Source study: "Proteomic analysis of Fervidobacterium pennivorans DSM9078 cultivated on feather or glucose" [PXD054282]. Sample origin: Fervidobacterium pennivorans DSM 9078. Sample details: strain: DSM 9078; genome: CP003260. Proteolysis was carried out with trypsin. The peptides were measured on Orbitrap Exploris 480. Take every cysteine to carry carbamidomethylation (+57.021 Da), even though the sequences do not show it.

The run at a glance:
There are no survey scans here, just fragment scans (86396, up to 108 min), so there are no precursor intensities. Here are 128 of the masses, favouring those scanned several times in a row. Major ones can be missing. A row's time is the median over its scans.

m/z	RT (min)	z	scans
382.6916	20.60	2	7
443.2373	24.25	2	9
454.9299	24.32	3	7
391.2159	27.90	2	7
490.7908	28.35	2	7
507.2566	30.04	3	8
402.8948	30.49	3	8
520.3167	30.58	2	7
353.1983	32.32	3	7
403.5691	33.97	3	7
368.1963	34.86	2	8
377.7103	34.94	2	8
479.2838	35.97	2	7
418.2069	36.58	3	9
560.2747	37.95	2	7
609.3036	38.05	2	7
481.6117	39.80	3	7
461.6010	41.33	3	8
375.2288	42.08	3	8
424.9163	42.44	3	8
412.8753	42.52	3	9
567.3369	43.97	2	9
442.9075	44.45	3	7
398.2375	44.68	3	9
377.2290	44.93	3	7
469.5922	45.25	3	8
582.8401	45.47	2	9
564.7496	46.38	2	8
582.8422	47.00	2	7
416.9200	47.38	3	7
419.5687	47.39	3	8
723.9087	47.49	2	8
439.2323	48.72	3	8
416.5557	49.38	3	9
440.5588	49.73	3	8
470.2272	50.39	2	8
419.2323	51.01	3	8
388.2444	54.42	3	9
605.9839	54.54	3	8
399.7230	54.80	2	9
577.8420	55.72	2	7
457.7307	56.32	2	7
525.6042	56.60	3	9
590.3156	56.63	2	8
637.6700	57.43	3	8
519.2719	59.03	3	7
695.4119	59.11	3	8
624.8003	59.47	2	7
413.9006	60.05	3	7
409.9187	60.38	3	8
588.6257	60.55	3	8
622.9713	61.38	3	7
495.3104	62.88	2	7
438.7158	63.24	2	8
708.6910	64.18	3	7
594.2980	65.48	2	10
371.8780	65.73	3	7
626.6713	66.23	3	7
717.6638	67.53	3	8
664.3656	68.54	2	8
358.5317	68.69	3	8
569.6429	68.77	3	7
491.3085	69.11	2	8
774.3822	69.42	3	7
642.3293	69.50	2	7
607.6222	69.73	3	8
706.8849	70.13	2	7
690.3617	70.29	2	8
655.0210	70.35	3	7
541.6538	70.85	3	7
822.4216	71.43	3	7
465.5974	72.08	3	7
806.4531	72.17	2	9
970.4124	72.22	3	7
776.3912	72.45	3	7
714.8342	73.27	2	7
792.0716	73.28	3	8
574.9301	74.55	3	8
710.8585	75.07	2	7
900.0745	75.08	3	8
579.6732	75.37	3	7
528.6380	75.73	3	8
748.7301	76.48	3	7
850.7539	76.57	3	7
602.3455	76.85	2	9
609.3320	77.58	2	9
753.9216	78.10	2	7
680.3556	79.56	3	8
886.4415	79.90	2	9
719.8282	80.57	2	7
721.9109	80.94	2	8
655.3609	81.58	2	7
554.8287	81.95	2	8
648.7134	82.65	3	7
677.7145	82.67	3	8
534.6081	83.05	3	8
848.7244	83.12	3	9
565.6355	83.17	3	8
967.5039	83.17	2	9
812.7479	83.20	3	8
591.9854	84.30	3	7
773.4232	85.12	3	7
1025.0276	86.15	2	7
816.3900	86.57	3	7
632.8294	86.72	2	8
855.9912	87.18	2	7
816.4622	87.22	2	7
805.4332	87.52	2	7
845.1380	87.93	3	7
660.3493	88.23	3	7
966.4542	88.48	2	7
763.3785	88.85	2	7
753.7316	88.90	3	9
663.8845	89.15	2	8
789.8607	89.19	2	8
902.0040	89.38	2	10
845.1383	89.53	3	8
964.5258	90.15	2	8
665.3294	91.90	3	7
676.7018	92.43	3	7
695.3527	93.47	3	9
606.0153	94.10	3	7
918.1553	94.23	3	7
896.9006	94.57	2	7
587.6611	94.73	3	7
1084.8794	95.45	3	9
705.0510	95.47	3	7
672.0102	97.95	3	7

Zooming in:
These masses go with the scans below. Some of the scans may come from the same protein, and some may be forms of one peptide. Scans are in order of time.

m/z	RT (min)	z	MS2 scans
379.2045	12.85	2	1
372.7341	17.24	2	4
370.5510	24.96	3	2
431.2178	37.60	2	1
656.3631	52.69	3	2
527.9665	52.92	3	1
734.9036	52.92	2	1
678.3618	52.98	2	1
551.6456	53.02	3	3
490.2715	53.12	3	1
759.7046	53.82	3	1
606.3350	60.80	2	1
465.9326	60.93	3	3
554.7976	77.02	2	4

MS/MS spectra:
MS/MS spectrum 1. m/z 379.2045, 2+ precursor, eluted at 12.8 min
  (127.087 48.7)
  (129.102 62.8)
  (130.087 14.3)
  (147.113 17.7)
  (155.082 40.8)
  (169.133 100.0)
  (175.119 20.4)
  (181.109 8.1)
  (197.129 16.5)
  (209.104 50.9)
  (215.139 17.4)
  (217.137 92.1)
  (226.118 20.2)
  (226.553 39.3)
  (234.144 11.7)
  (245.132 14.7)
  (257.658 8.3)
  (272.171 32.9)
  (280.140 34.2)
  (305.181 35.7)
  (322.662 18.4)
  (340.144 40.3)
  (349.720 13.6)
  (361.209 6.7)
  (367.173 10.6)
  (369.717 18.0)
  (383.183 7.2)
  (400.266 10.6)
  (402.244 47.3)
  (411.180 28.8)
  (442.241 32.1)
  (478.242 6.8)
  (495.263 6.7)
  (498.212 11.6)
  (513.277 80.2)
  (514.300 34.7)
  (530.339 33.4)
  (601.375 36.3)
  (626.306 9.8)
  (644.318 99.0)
Peak annotations: y1 at 147.113, y2 at 234.144, y3 at 305.181, y4 at 442.241, y5 at 513.277, y6 at 644.318, y6^2 at 322.662, b2 at 245.132, y1-18 at 129.102, y1-17 at 130.087, y5-18 at 495.263, y6-18 at 626.306, a2 at 217.137, internal AHA at 280.140, internal MAH at 340.144, internal AHAS at 367.173, internal MAHA at 411.180
Proposed peptide: IMAHASK
Est. probability: 99%

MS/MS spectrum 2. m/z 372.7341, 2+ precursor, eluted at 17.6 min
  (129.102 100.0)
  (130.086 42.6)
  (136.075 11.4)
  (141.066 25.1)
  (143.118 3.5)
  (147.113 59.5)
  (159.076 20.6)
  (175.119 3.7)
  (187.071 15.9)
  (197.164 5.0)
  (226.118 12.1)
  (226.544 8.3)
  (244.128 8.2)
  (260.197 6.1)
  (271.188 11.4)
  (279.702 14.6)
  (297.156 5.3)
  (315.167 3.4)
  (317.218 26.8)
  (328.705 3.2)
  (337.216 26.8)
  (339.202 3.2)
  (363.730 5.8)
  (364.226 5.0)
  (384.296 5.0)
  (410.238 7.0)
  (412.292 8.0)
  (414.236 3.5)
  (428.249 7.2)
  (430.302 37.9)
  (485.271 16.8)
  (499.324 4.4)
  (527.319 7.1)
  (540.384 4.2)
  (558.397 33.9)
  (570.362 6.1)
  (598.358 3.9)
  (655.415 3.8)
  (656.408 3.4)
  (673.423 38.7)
Peak annotations: y1 at 147.113, y2 at 260.197, y3 at 317.218, y4 at 430.302, y5 at 558.397, y5^2 at 279.702, y6 at 673.423, y6^2 at 337.216, b2 at 187.071, b3 at 315.167, b4 at 428.249, b5 at 485.271, b6 at 598.358, y1-18 at 129.102, y1-17 at 130.086, y4-18 at 412.292, y5-17^2 at 271.188, y6-18 at 655.415, y6-17^2 at 328.705, b3-18 at 297.156, b4-18 at 410.238, a2 at 159.076, a6 at 570.362, p-18^2 at 363.730, internal DK at 244.128, internal DKLG at 414.236
Proposed peptide: ADKLGIK
Est. probability: 99%

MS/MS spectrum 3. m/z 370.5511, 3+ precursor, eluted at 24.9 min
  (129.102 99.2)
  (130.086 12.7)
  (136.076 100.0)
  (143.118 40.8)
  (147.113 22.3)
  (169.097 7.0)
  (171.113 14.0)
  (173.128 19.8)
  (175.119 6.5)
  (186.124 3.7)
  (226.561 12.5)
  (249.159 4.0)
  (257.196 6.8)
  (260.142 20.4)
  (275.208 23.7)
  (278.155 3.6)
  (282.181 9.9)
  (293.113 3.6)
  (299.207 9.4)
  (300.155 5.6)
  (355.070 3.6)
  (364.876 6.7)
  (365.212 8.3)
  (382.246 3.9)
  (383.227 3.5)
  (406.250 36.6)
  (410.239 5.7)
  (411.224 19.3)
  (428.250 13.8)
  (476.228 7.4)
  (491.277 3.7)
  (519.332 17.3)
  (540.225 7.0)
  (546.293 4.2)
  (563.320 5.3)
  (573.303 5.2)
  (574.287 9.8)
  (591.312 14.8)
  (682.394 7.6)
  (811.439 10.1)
Peak annotations: y1 at 147.113, y2 at 275.208, y3 at 406.250, y4 at 519.332, y5 at 682.394, y6 at 811.439, y8^2 at 491.277, b2 at 186.124, b3 at 299.207, b4 at 428.250, b5 at 591.312, y1-18 at 129.102, y1-17 at 130.086, y2-18 at 257.196, b2-17 at 169.097, b3-17 at 282.181, b4-18 at 410.239, b4-17 at 411.224, b5-18 at 573.303, b5-17 at 574.287, a5 at 563.320, p-17^3 at 364.876, internal GI-28 at 143.118, internal GI at 171.113, internal MK at 260.142, internal EY at 293.113, internal GIE at 300.155, Y immonium at 136.076, p-17^3 M+1 at 365.212
Proposed peptide: KGIEYLMKK
Est. probability: 99%

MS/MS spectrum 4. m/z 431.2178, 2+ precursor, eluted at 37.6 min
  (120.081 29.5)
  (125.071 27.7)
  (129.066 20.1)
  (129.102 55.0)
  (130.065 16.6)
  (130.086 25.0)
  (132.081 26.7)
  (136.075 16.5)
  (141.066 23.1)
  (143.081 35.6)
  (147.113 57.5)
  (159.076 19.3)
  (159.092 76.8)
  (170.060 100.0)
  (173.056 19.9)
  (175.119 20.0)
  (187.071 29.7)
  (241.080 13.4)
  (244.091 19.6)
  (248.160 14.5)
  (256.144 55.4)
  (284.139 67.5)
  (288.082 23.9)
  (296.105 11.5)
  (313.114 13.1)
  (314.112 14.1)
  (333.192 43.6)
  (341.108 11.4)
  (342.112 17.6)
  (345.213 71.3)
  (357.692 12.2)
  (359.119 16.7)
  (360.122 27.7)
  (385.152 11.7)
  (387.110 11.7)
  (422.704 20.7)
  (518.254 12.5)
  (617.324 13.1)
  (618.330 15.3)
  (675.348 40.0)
Peak annotations: y1 at 147.113, y2 at 248.160, y3 at 345.213, y5 at 618.330, y6 at 675.348, y1-18 at 129.102, y1-17 at 130.086, p-17^2 at 422.704, W immonium at 159.092
Proposed peptide: WGCIPTK
Est. probability: 99%

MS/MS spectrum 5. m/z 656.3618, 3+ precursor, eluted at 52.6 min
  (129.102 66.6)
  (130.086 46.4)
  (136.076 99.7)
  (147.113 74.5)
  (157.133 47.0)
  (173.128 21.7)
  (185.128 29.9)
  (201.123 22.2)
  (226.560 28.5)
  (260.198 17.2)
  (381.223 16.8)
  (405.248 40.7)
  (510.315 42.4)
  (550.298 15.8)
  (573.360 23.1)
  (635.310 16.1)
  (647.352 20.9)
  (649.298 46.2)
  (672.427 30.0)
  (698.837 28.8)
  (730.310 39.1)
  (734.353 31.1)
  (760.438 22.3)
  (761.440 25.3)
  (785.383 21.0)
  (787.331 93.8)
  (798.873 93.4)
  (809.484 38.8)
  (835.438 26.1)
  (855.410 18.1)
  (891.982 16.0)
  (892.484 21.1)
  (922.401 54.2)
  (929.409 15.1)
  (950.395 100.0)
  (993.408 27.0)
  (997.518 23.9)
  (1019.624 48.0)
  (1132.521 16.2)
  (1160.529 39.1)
Peak annotations: y1 at 147.113, y15^2 at 835.438, y16^2 at 891.982, b2 at 185.128, y1-18 at 129.102, y1-17 at 130.086, a2 at 157.133, y16^2 M+1 at 892.484
Proposed peptide: ALLTATHLLDEAKEKADK
Est. probability: 60%
Runners-up: anything else (40%)

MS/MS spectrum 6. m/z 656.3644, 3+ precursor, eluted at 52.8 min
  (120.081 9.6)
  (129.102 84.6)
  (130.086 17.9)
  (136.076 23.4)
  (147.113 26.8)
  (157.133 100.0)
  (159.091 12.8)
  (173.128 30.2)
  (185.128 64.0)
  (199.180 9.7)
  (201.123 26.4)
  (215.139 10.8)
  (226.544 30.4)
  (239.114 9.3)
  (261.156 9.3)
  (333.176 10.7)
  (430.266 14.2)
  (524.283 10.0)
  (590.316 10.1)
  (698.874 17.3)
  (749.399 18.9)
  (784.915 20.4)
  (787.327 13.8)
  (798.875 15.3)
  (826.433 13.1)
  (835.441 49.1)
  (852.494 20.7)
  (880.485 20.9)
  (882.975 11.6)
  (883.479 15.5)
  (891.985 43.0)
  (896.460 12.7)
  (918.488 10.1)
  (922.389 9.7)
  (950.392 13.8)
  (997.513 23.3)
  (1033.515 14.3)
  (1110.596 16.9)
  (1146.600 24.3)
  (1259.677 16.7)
Peak annotations: y1 at 147.113, y3 at 333.176, y5 at 590.316, y8 at 918.488, y9 at 1033.515, y10 at 1146.600, y11 at 1259.677, y12^2 at 698.874, y13^2 at 749.399, y14^2 at 784.915, y15^2 at 835.441, y16^2 at 891.985, b2 at 185.128, y1-18 at 129.102, y1-17 at 130.086, y15-18^2 at 826.433, y16-18^2 at 882.975, a2 at 157.133, internal LT at 215.139, internal TH at 239.114, y16-18^2 M+1 at 883.479
Proposed peptide: ALLTATHLLDEAKEKADK
Est. probability: 99%

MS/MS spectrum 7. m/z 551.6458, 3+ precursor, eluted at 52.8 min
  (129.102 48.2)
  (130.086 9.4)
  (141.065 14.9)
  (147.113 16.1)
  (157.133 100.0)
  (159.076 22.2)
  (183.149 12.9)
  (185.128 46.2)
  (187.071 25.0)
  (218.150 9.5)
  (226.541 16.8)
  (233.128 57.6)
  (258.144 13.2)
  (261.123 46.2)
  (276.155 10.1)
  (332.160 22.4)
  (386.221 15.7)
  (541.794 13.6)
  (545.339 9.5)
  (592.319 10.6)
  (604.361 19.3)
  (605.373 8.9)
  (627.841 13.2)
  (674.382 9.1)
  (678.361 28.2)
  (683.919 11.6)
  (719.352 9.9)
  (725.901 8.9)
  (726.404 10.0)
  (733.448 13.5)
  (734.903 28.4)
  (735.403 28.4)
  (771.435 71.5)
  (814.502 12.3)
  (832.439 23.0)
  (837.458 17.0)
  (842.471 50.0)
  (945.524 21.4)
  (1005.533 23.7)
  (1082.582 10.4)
Relative to scan 6, this peptide measures about 314.16 Da lighter. Shared peaks include scan 6's b2 and y1. Moved by the same mass, divided by the ion's charge: that scan's y5 to 276.155 (y2 here), y9 to 719.352 (y6 here), y10 to 832.439 (y7 here), y11 to 945.524 (y8 here), y12^2 to 541.794 (y9^2 here).
Peak annotations: y1 at 147.113, y2 at 276.155, y6 at 719.352, y7 at 832.439, y8 at 945.524, y9 at 1082.582, y9^2 at 541.794, y10^2 at 592.319, y11^2 at 627.841, y12^2 at 678.361, y13^2 at 734.903, b2 at 185.128, y1-18 at 129.102, y1-17 at 130.086, y2-18 at 258.144, y13-18^2 at 725.901, a2 at 157.133, y13-18^2 M+1 at 726.404, y13^2 M+1 at 735.403
Proposed peptide: ALLTATHLLDEAKEK
Est. probability: 99%

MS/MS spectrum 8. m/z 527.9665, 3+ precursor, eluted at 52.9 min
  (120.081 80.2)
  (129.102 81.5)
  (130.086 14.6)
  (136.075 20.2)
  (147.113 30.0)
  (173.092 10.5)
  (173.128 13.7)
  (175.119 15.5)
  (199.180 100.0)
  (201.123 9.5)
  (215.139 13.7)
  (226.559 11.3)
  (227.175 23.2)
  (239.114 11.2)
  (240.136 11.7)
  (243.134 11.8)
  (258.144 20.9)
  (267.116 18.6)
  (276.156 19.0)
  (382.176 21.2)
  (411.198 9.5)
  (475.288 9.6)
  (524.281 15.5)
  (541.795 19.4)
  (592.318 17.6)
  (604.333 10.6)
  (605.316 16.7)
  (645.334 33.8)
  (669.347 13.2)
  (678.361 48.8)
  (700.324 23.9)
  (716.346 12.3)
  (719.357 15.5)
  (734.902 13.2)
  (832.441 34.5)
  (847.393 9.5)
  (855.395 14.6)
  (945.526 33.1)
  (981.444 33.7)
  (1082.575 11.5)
Relative to scan 7, this peptide measures about 71.04 Da lighter. Recurring here: that scan's y6, y7, y8, y9, y9^2, y10^2, y12^2 and y13^2.
Peak annotations: y1 at 147.113, y2 at 276.156, y4 at 475.288, y5 at 604.333, y6 at 719.357, y7 at 832.441, y8 at 945.526, y9 at 1082.575, y9^2 at 541.795, y10^2 at 592.318, y12^2 at 678.361, y13^2 at 734.902, b2 at 227.175, y1-18 at 129.102, y1-17 at 130.086, y2-18 at 258.144, a2 at 199.180, internal TA at 173.092, internal LT at 215.139, internal TH at 239.114, internal TATH at 411.198
Proposed peptide: LLTATHLLDEAKEK
Est. probability: 99%

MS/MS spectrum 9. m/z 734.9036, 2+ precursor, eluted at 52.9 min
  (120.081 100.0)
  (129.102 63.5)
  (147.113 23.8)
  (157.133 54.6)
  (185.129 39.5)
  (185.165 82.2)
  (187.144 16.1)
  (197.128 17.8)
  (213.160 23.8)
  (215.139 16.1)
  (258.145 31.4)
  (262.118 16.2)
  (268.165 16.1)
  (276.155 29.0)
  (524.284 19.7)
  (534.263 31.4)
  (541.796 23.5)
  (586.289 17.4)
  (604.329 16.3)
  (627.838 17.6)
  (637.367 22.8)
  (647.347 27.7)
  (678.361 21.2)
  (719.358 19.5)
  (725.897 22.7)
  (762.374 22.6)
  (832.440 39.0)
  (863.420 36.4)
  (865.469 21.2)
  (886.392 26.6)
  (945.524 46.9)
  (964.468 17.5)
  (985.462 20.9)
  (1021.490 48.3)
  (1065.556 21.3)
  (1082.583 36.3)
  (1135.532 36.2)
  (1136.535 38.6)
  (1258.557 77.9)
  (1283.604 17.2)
Relative to scan 8, the neutral mass is about 113.09 Da lighter. Shared peaks include that scan's y2, y5, y6, y7, y8, y9, y9^2 and y12^2.
Peak annotations: y1 at 147.113, y2 at 276.155, y5 at 604.329, y6 at 719.358, y7 at 832.440, y8 at 945.524, y9 at 1082.583, y9^2 at 541.796, y11^2 at 627.838, y12^2 at 678.361, b2 at 215.139, b5 at 524.284, b6 at 637.367, b8 at 865.469, b10 at 1065.556, y1-18 at 129.102, y2-18 at 258.145, b2-18 at 197.128, b3-18 at 268.165, a2 at 187.144, p-18^2 at 725.897
Proposed peptide: LTATHLLDEAKEK
Est. probability: 99%

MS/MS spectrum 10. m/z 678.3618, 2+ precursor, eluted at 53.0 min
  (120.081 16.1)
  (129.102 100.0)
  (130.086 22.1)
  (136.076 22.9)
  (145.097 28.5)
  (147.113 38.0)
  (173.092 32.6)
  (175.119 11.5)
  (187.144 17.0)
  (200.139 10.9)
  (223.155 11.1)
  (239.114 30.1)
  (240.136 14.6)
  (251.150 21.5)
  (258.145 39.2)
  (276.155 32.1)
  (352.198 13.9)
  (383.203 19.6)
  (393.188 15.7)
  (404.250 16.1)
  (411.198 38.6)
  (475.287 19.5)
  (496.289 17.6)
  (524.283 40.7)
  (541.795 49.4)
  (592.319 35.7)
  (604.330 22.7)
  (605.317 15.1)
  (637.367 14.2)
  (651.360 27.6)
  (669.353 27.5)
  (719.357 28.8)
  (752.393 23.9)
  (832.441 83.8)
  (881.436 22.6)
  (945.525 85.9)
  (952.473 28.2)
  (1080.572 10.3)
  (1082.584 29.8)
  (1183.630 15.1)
Against scan 9, this peptide measures about 113.08 Da lighter. The peaks in common include that scan's y1, y2, y5, y6, y7, y8, y9 and y9^2. Shifted by that mass: scan 9's b5 to 411.198 (b4 here), b6 to 524.283 (b5 here), b8 to 752.393 (b7 here), b10 to 952.473 (b9 here).
Peak annotations: y1 at 147.113, y2 at 276.155, y3 at 404.250, y4 at 475.287, y5 at 604.330, y6 at 719.357, y7 at 832.441, y8 at 945.525, y9 at 1082.584, y9^2 at 541.795, y10 at 1183.630, y10^2 at 592.319, b2 at 173.092, b4 at 411.198, b5 at 524.283, b6 at 637.367, b7 at 752.393, b8 at 881.436, b9 at 952.473, b10 at 1080.572, y1-18 at 129.102, y1-17 at 130.086, y2-18 at 258.145, b4-18 at 393.188, a2 at 145.097, a4 at 383.203, a5 at 496.289, p-18^2 at 669.353, internal AK at 200.139, internal HL-28 at 223.155, internal TH at 239.114, internal HL at 251.150, internal THL at 352.198
Proposed peptide: TATHLLDEAKEK
Est. probability: 99%

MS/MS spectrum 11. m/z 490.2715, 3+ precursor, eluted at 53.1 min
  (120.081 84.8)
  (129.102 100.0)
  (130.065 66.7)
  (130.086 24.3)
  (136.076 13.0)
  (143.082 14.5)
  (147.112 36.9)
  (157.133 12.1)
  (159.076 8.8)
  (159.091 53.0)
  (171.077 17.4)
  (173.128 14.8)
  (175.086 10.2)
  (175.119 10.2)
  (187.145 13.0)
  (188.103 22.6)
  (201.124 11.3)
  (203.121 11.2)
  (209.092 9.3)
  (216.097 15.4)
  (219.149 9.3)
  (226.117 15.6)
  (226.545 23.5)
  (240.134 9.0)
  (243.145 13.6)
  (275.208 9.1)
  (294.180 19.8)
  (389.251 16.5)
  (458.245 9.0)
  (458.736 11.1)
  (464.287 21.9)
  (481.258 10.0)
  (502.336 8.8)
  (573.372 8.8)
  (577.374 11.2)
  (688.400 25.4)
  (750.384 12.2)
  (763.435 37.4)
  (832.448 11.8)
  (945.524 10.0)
The same neutral mass as scan 9, in a different charge state and at about the same time. Shared peaks include that scan's y1, y7 and y8.
Peak annotations: y1 at 147.112, y7 at 832.448, y8 at 945.524, y1-18 at 129.102, y1-17 at 130.086, a2 at 187.145
Proposed peptide: LTATHLLDEAKEK
Est. probability: 70%
Runners-up: anything else (30%)

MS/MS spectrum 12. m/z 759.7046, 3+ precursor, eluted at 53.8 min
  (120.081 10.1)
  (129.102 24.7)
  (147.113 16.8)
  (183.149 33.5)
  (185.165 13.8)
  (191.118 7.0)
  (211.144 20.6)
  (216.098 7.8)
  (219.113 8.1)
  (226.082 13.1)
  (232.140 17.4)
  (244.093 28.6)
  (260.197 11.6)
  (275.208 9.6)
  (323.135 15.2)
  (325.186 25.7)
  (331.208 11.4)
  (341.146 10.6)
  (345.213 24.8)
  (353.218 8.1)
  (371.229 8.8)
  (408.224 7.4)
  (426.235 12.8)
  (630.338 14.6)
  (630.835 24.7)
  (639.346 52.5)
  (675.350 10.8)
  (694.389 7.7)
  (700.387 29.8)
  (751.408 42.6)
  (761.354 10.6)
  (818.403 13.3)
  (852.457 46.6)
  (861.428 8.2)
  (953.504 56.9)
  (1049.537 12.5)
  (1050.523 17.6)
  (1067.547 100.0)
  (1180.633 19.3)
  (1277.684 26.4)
Against scan 4, this peptide measures about 1415.67 Da heavier. Shared peaks include that scan's y1, y3 and y6.
Peak annotations: y1 at 147.113, y3 at 345.213, y6 at 675.350, y7 at 861.428, y1-18 at 129.102, a2 at 185.165
Proposed peptide: LVEKENLGGTCTNWGCIPTK
Est. probability: 60%
Runners-up: anything else (40%)

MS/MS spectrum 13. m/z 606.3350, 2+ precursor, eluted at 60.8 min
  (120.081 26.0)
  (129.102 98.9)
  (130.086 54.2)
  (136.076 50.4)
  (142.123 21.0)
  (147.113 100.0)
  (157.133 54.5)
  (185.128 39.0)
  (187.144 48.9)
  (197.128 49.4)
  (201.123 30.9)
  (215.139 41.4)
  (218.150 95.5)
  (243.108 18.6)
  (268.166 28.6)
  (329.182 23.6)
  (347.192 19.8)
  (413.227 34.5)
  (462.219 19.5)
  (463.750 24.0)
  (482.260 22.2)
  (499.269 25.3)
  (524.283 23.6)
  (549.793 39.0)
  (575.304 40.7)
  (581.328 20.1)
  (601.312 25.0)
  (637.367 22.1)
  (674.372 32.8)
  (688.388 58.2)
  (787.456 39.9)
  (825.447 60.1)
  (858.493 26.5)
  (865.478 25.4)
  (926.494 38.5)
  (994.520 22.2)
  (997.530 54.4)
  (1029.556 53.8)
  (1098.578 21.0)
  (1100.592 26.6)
Relative to scan 9, this peptide measures about 257.14 Da lighter. Recurring here: scan 9's b2, b5, b6, b8 and y1. Moved by the same mass: scan 9's y5 to 347.192 (y3 here), y6 to 462.219 (y4 here), y7 to 575.304 (y5 here), y8 to 688.388 (y6 here), y9 to 825.447 (y7 here).
Peak annotations: y1 at 147.113, y2 at 218.150, y3 at 347.192, y4 at 462.219, y5 at 575.304, y6 at 688.388, y7 at 825.447, y7^2 at 413.227, y8 at 926.494, y8^2 at 463.750, y9 at 997.530, y9^2 at 499.269, y10 at 1098.578, y10^2 at 549.793, b2 at 215.139, b5 at 524.283, b6 at 637.367, b8 at 865.478, b9 at 994.520, y1-18 at 129.102, y1-17 at 130.086, y2-17 at 201.123, y3-18 at 329.182, b2-18 at 197.128, b3-18 at 268.166, a2 at 187.144
Proposed peptide: LTATHLLDEAK
Est. probability: 99%

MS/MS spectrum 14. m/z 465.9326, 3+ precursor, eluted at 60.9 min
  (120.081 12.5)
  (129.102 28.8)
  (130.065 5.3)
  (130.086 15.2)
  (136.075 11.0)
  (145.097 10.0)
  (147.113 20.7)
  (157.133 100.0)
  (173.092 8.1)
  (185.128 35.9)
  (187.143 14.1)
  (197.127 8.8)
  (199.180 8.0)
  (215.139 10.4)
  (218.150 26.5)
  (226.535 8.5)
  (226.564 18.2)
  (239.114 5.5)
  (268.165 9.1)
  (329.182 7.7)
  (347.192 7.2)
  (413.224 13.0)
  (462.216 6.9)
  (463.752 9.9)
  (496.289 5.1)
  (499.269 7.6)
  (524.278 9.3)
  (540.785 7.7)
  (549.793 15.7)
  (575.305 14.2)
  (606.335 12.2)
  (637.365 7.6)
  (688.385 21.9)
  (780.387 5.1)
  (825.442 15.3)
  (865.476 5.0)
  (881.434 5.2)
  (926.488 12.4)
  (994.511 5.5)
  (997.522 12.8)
Compared with scan 13, the neutral mass is about 184.12 Da heavier. The peaks in common include that scan's y6, y7, y7^2, y8, y8^2, y9, y9^2 and y10^2.
Peak annotations: y1 at 147.113, y2 at 218.150, y3 at 347.192, y4 at 462.216, y5 at 575.305, y6 at 688.385, y7 at 825.442, y7^2 at 413.224, y8 at 926.488, y8^2 at 463.752, y9 at 997.522, y9^2 at 499.269, y10^2 at 549.793, y11^2 at 606.335, b2 at 185.128, y1-18 at 129.102, y1-17 at 130.086, y3-18 at 329.182, y10-18^2 at 540.785, a2 at 157.133, internal TA-28 at 145.097, internal TA at 173.092, internal LT-28 at 187.143, internal LT-18 at 197.127, internal LT at 215.139, internal TH at 239.114
Proposed peptide: ALLTATHLLDEAK
Est. probability: 99%

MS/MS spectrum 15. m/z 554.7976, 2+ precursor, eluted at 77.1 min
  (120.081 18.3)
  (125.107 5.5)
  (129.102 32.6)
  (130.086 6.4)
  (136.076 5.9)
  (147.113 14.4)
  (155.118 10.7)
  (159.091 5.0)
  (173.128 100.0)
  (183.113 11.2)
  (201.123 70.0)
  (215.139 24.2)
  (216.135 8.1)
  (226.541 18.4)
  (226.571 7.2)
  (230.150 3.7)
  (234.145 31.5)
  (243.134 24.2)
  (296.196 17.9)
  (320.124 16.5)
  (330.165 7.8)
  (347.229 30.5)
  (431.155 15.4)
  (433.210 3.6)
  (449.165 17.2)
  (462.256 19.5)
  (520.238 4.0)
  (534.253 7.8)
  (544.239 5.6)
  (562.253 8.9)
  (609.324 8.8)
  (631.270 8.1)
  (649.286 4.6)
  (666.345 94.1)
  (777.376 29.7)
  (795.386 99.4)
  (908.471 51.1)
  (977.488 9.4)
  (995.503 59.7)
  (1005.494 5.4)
Peak annotations: y1 at 147.113, y2 at 234.145, y3 at 347.229, y4 at 462.256, y5 at 609.324, y6 at 666.345, y7 at 795.386, y8 at 908.471, y9 at 995.503, b2 at 201.123, y1-18 at 129.102, y1-17 at 130.086, y2-18 at 216.135, y7-18 at 777.376, y9-18 at 977.488, b2-18 at 183.113, b3-18 at 296.196, a2 at 173.128, internal IE-28 at 215.139, internal IE at 243.134, internal GFD at 320.124, internal SIE at 330.165, internal GFDL at 433.210, internal EGFD at 449.165, F immonium at 120.081
Proposed peptide: LSIEGFDLSK
Est. probability: 99%

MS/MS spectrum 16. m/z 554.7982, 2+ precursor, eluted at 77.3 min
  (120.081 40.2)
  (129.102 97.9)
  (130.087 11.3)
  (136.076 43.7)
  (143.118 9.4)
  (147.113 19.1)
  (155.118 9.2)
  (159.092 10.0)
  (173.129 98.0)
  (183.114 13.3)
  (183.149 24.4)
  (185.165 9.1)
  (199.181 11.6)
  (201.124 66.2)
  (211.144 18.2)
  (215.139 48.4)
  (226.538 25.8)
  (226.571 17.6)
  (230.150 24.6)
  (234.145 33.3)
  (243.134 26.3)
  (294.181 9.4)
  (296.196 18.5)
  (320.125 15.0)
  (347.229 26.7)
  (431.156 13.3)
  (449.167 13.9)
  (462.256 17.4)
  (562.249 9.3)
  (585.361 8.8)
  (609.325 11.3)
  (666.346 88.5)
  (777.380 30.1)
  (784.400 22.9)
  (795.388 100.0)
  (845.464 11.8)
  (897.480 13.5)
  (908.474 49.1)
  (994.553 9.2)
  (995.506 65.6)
Same precursor as scan 15 and at about the same time. Recurring here: that scan's y2, y3, y4, y5, y6, y7, y8 and y9.
Peak annotations: y1 at 147.113, y2 at 234.145, y3 at 347.229, y4 at 462.256, y5 at 609.325, y6 at 666.346, y7 at 795.388, y8 at 908.474, y9 at 995.506, b2 at 201.124, y1-18 at 129.102, y1-17 at 130.087, y7-18 at 777.380, b2-18 at 183.114, b3-18 at 296.196, a2 at 173.129, internal IE-28 at 215.139, internal IE at 243.134, internal GFD at 320.125, internal EGFD at 449.167, F immonium at 120.081
Proposed peptide: LSIEGFDLSK
Est. probability: 99%

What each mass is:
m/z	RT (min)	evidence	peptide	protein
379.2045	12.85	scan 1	IMAHASK	Dihydrolipoyl dehydrogenase (H9UBP8)
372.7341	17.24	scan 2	ADKLGIK	Dihydrolipoyl dehydrogenase (H9UBP8)
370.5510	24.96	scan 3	KGIEYLMKK	Dihydrolipoyl dehydrogenase (H9UBP8)
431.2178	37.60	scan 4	WGCIPTK	Dihydrolipoyl dehydrogenase (H9UBP8)
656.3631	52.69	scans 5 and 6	ALLTATHLLDEAKEKADK	Dihydrolipoyl dehydrogenase (H9UBP8)
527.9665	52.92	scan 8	LLTATHLLDEAKEK	Dihydrolipoyl dehydrogenase (H9UBP8)
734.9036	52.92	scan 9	LTATHLLDEAKEK	Dihydrolipoyl dehydrogenase (H9UBP8)
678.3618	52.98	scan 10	TATHLLDEAKEK	Dihydrolipoyl dehydrogenase (H9UBP8)
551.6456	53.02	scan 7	ALLTATHLLDEAKEK	Dihydrolipoyl dehydrogenase (H9UBP8)
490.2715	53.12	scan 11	LTATHLLDEAKEK (uncertain)	Dihydrolipoyl dehydrogenase (H9UBP8), if the peptide is right
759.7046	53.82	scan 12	LVEKENLGGTCTNWGCIPTK (uncertain)	Dihydrolipoyl dehydrogenase (H9UBP8), if the peptide is right
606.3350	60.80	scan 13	LTATHLLDEAK	Dihydrolipoyl dehydrogenase (H9UBP8)
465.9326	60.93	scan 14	ALLTATHLLDEAK	Dihydrolipoyl dehydrogenase (H9UBP8)
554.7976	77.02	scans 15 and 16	LSIEGFDLSK	Dihydrolipoyl dehydrogenase (H9UBP8)

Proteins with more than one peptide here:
- Scans 1, 2, 3, 4, 6, 7, 8, 9, 10, 13, 14, 15 and 16: 12 peptides of Dihydrolipoyl dehydrogenase (Ferpe_0825, H9UBP8). These scans cover residues 43-88 and 95-103 of its 455 residues. Scans 5, 11 and 12 may belong here too.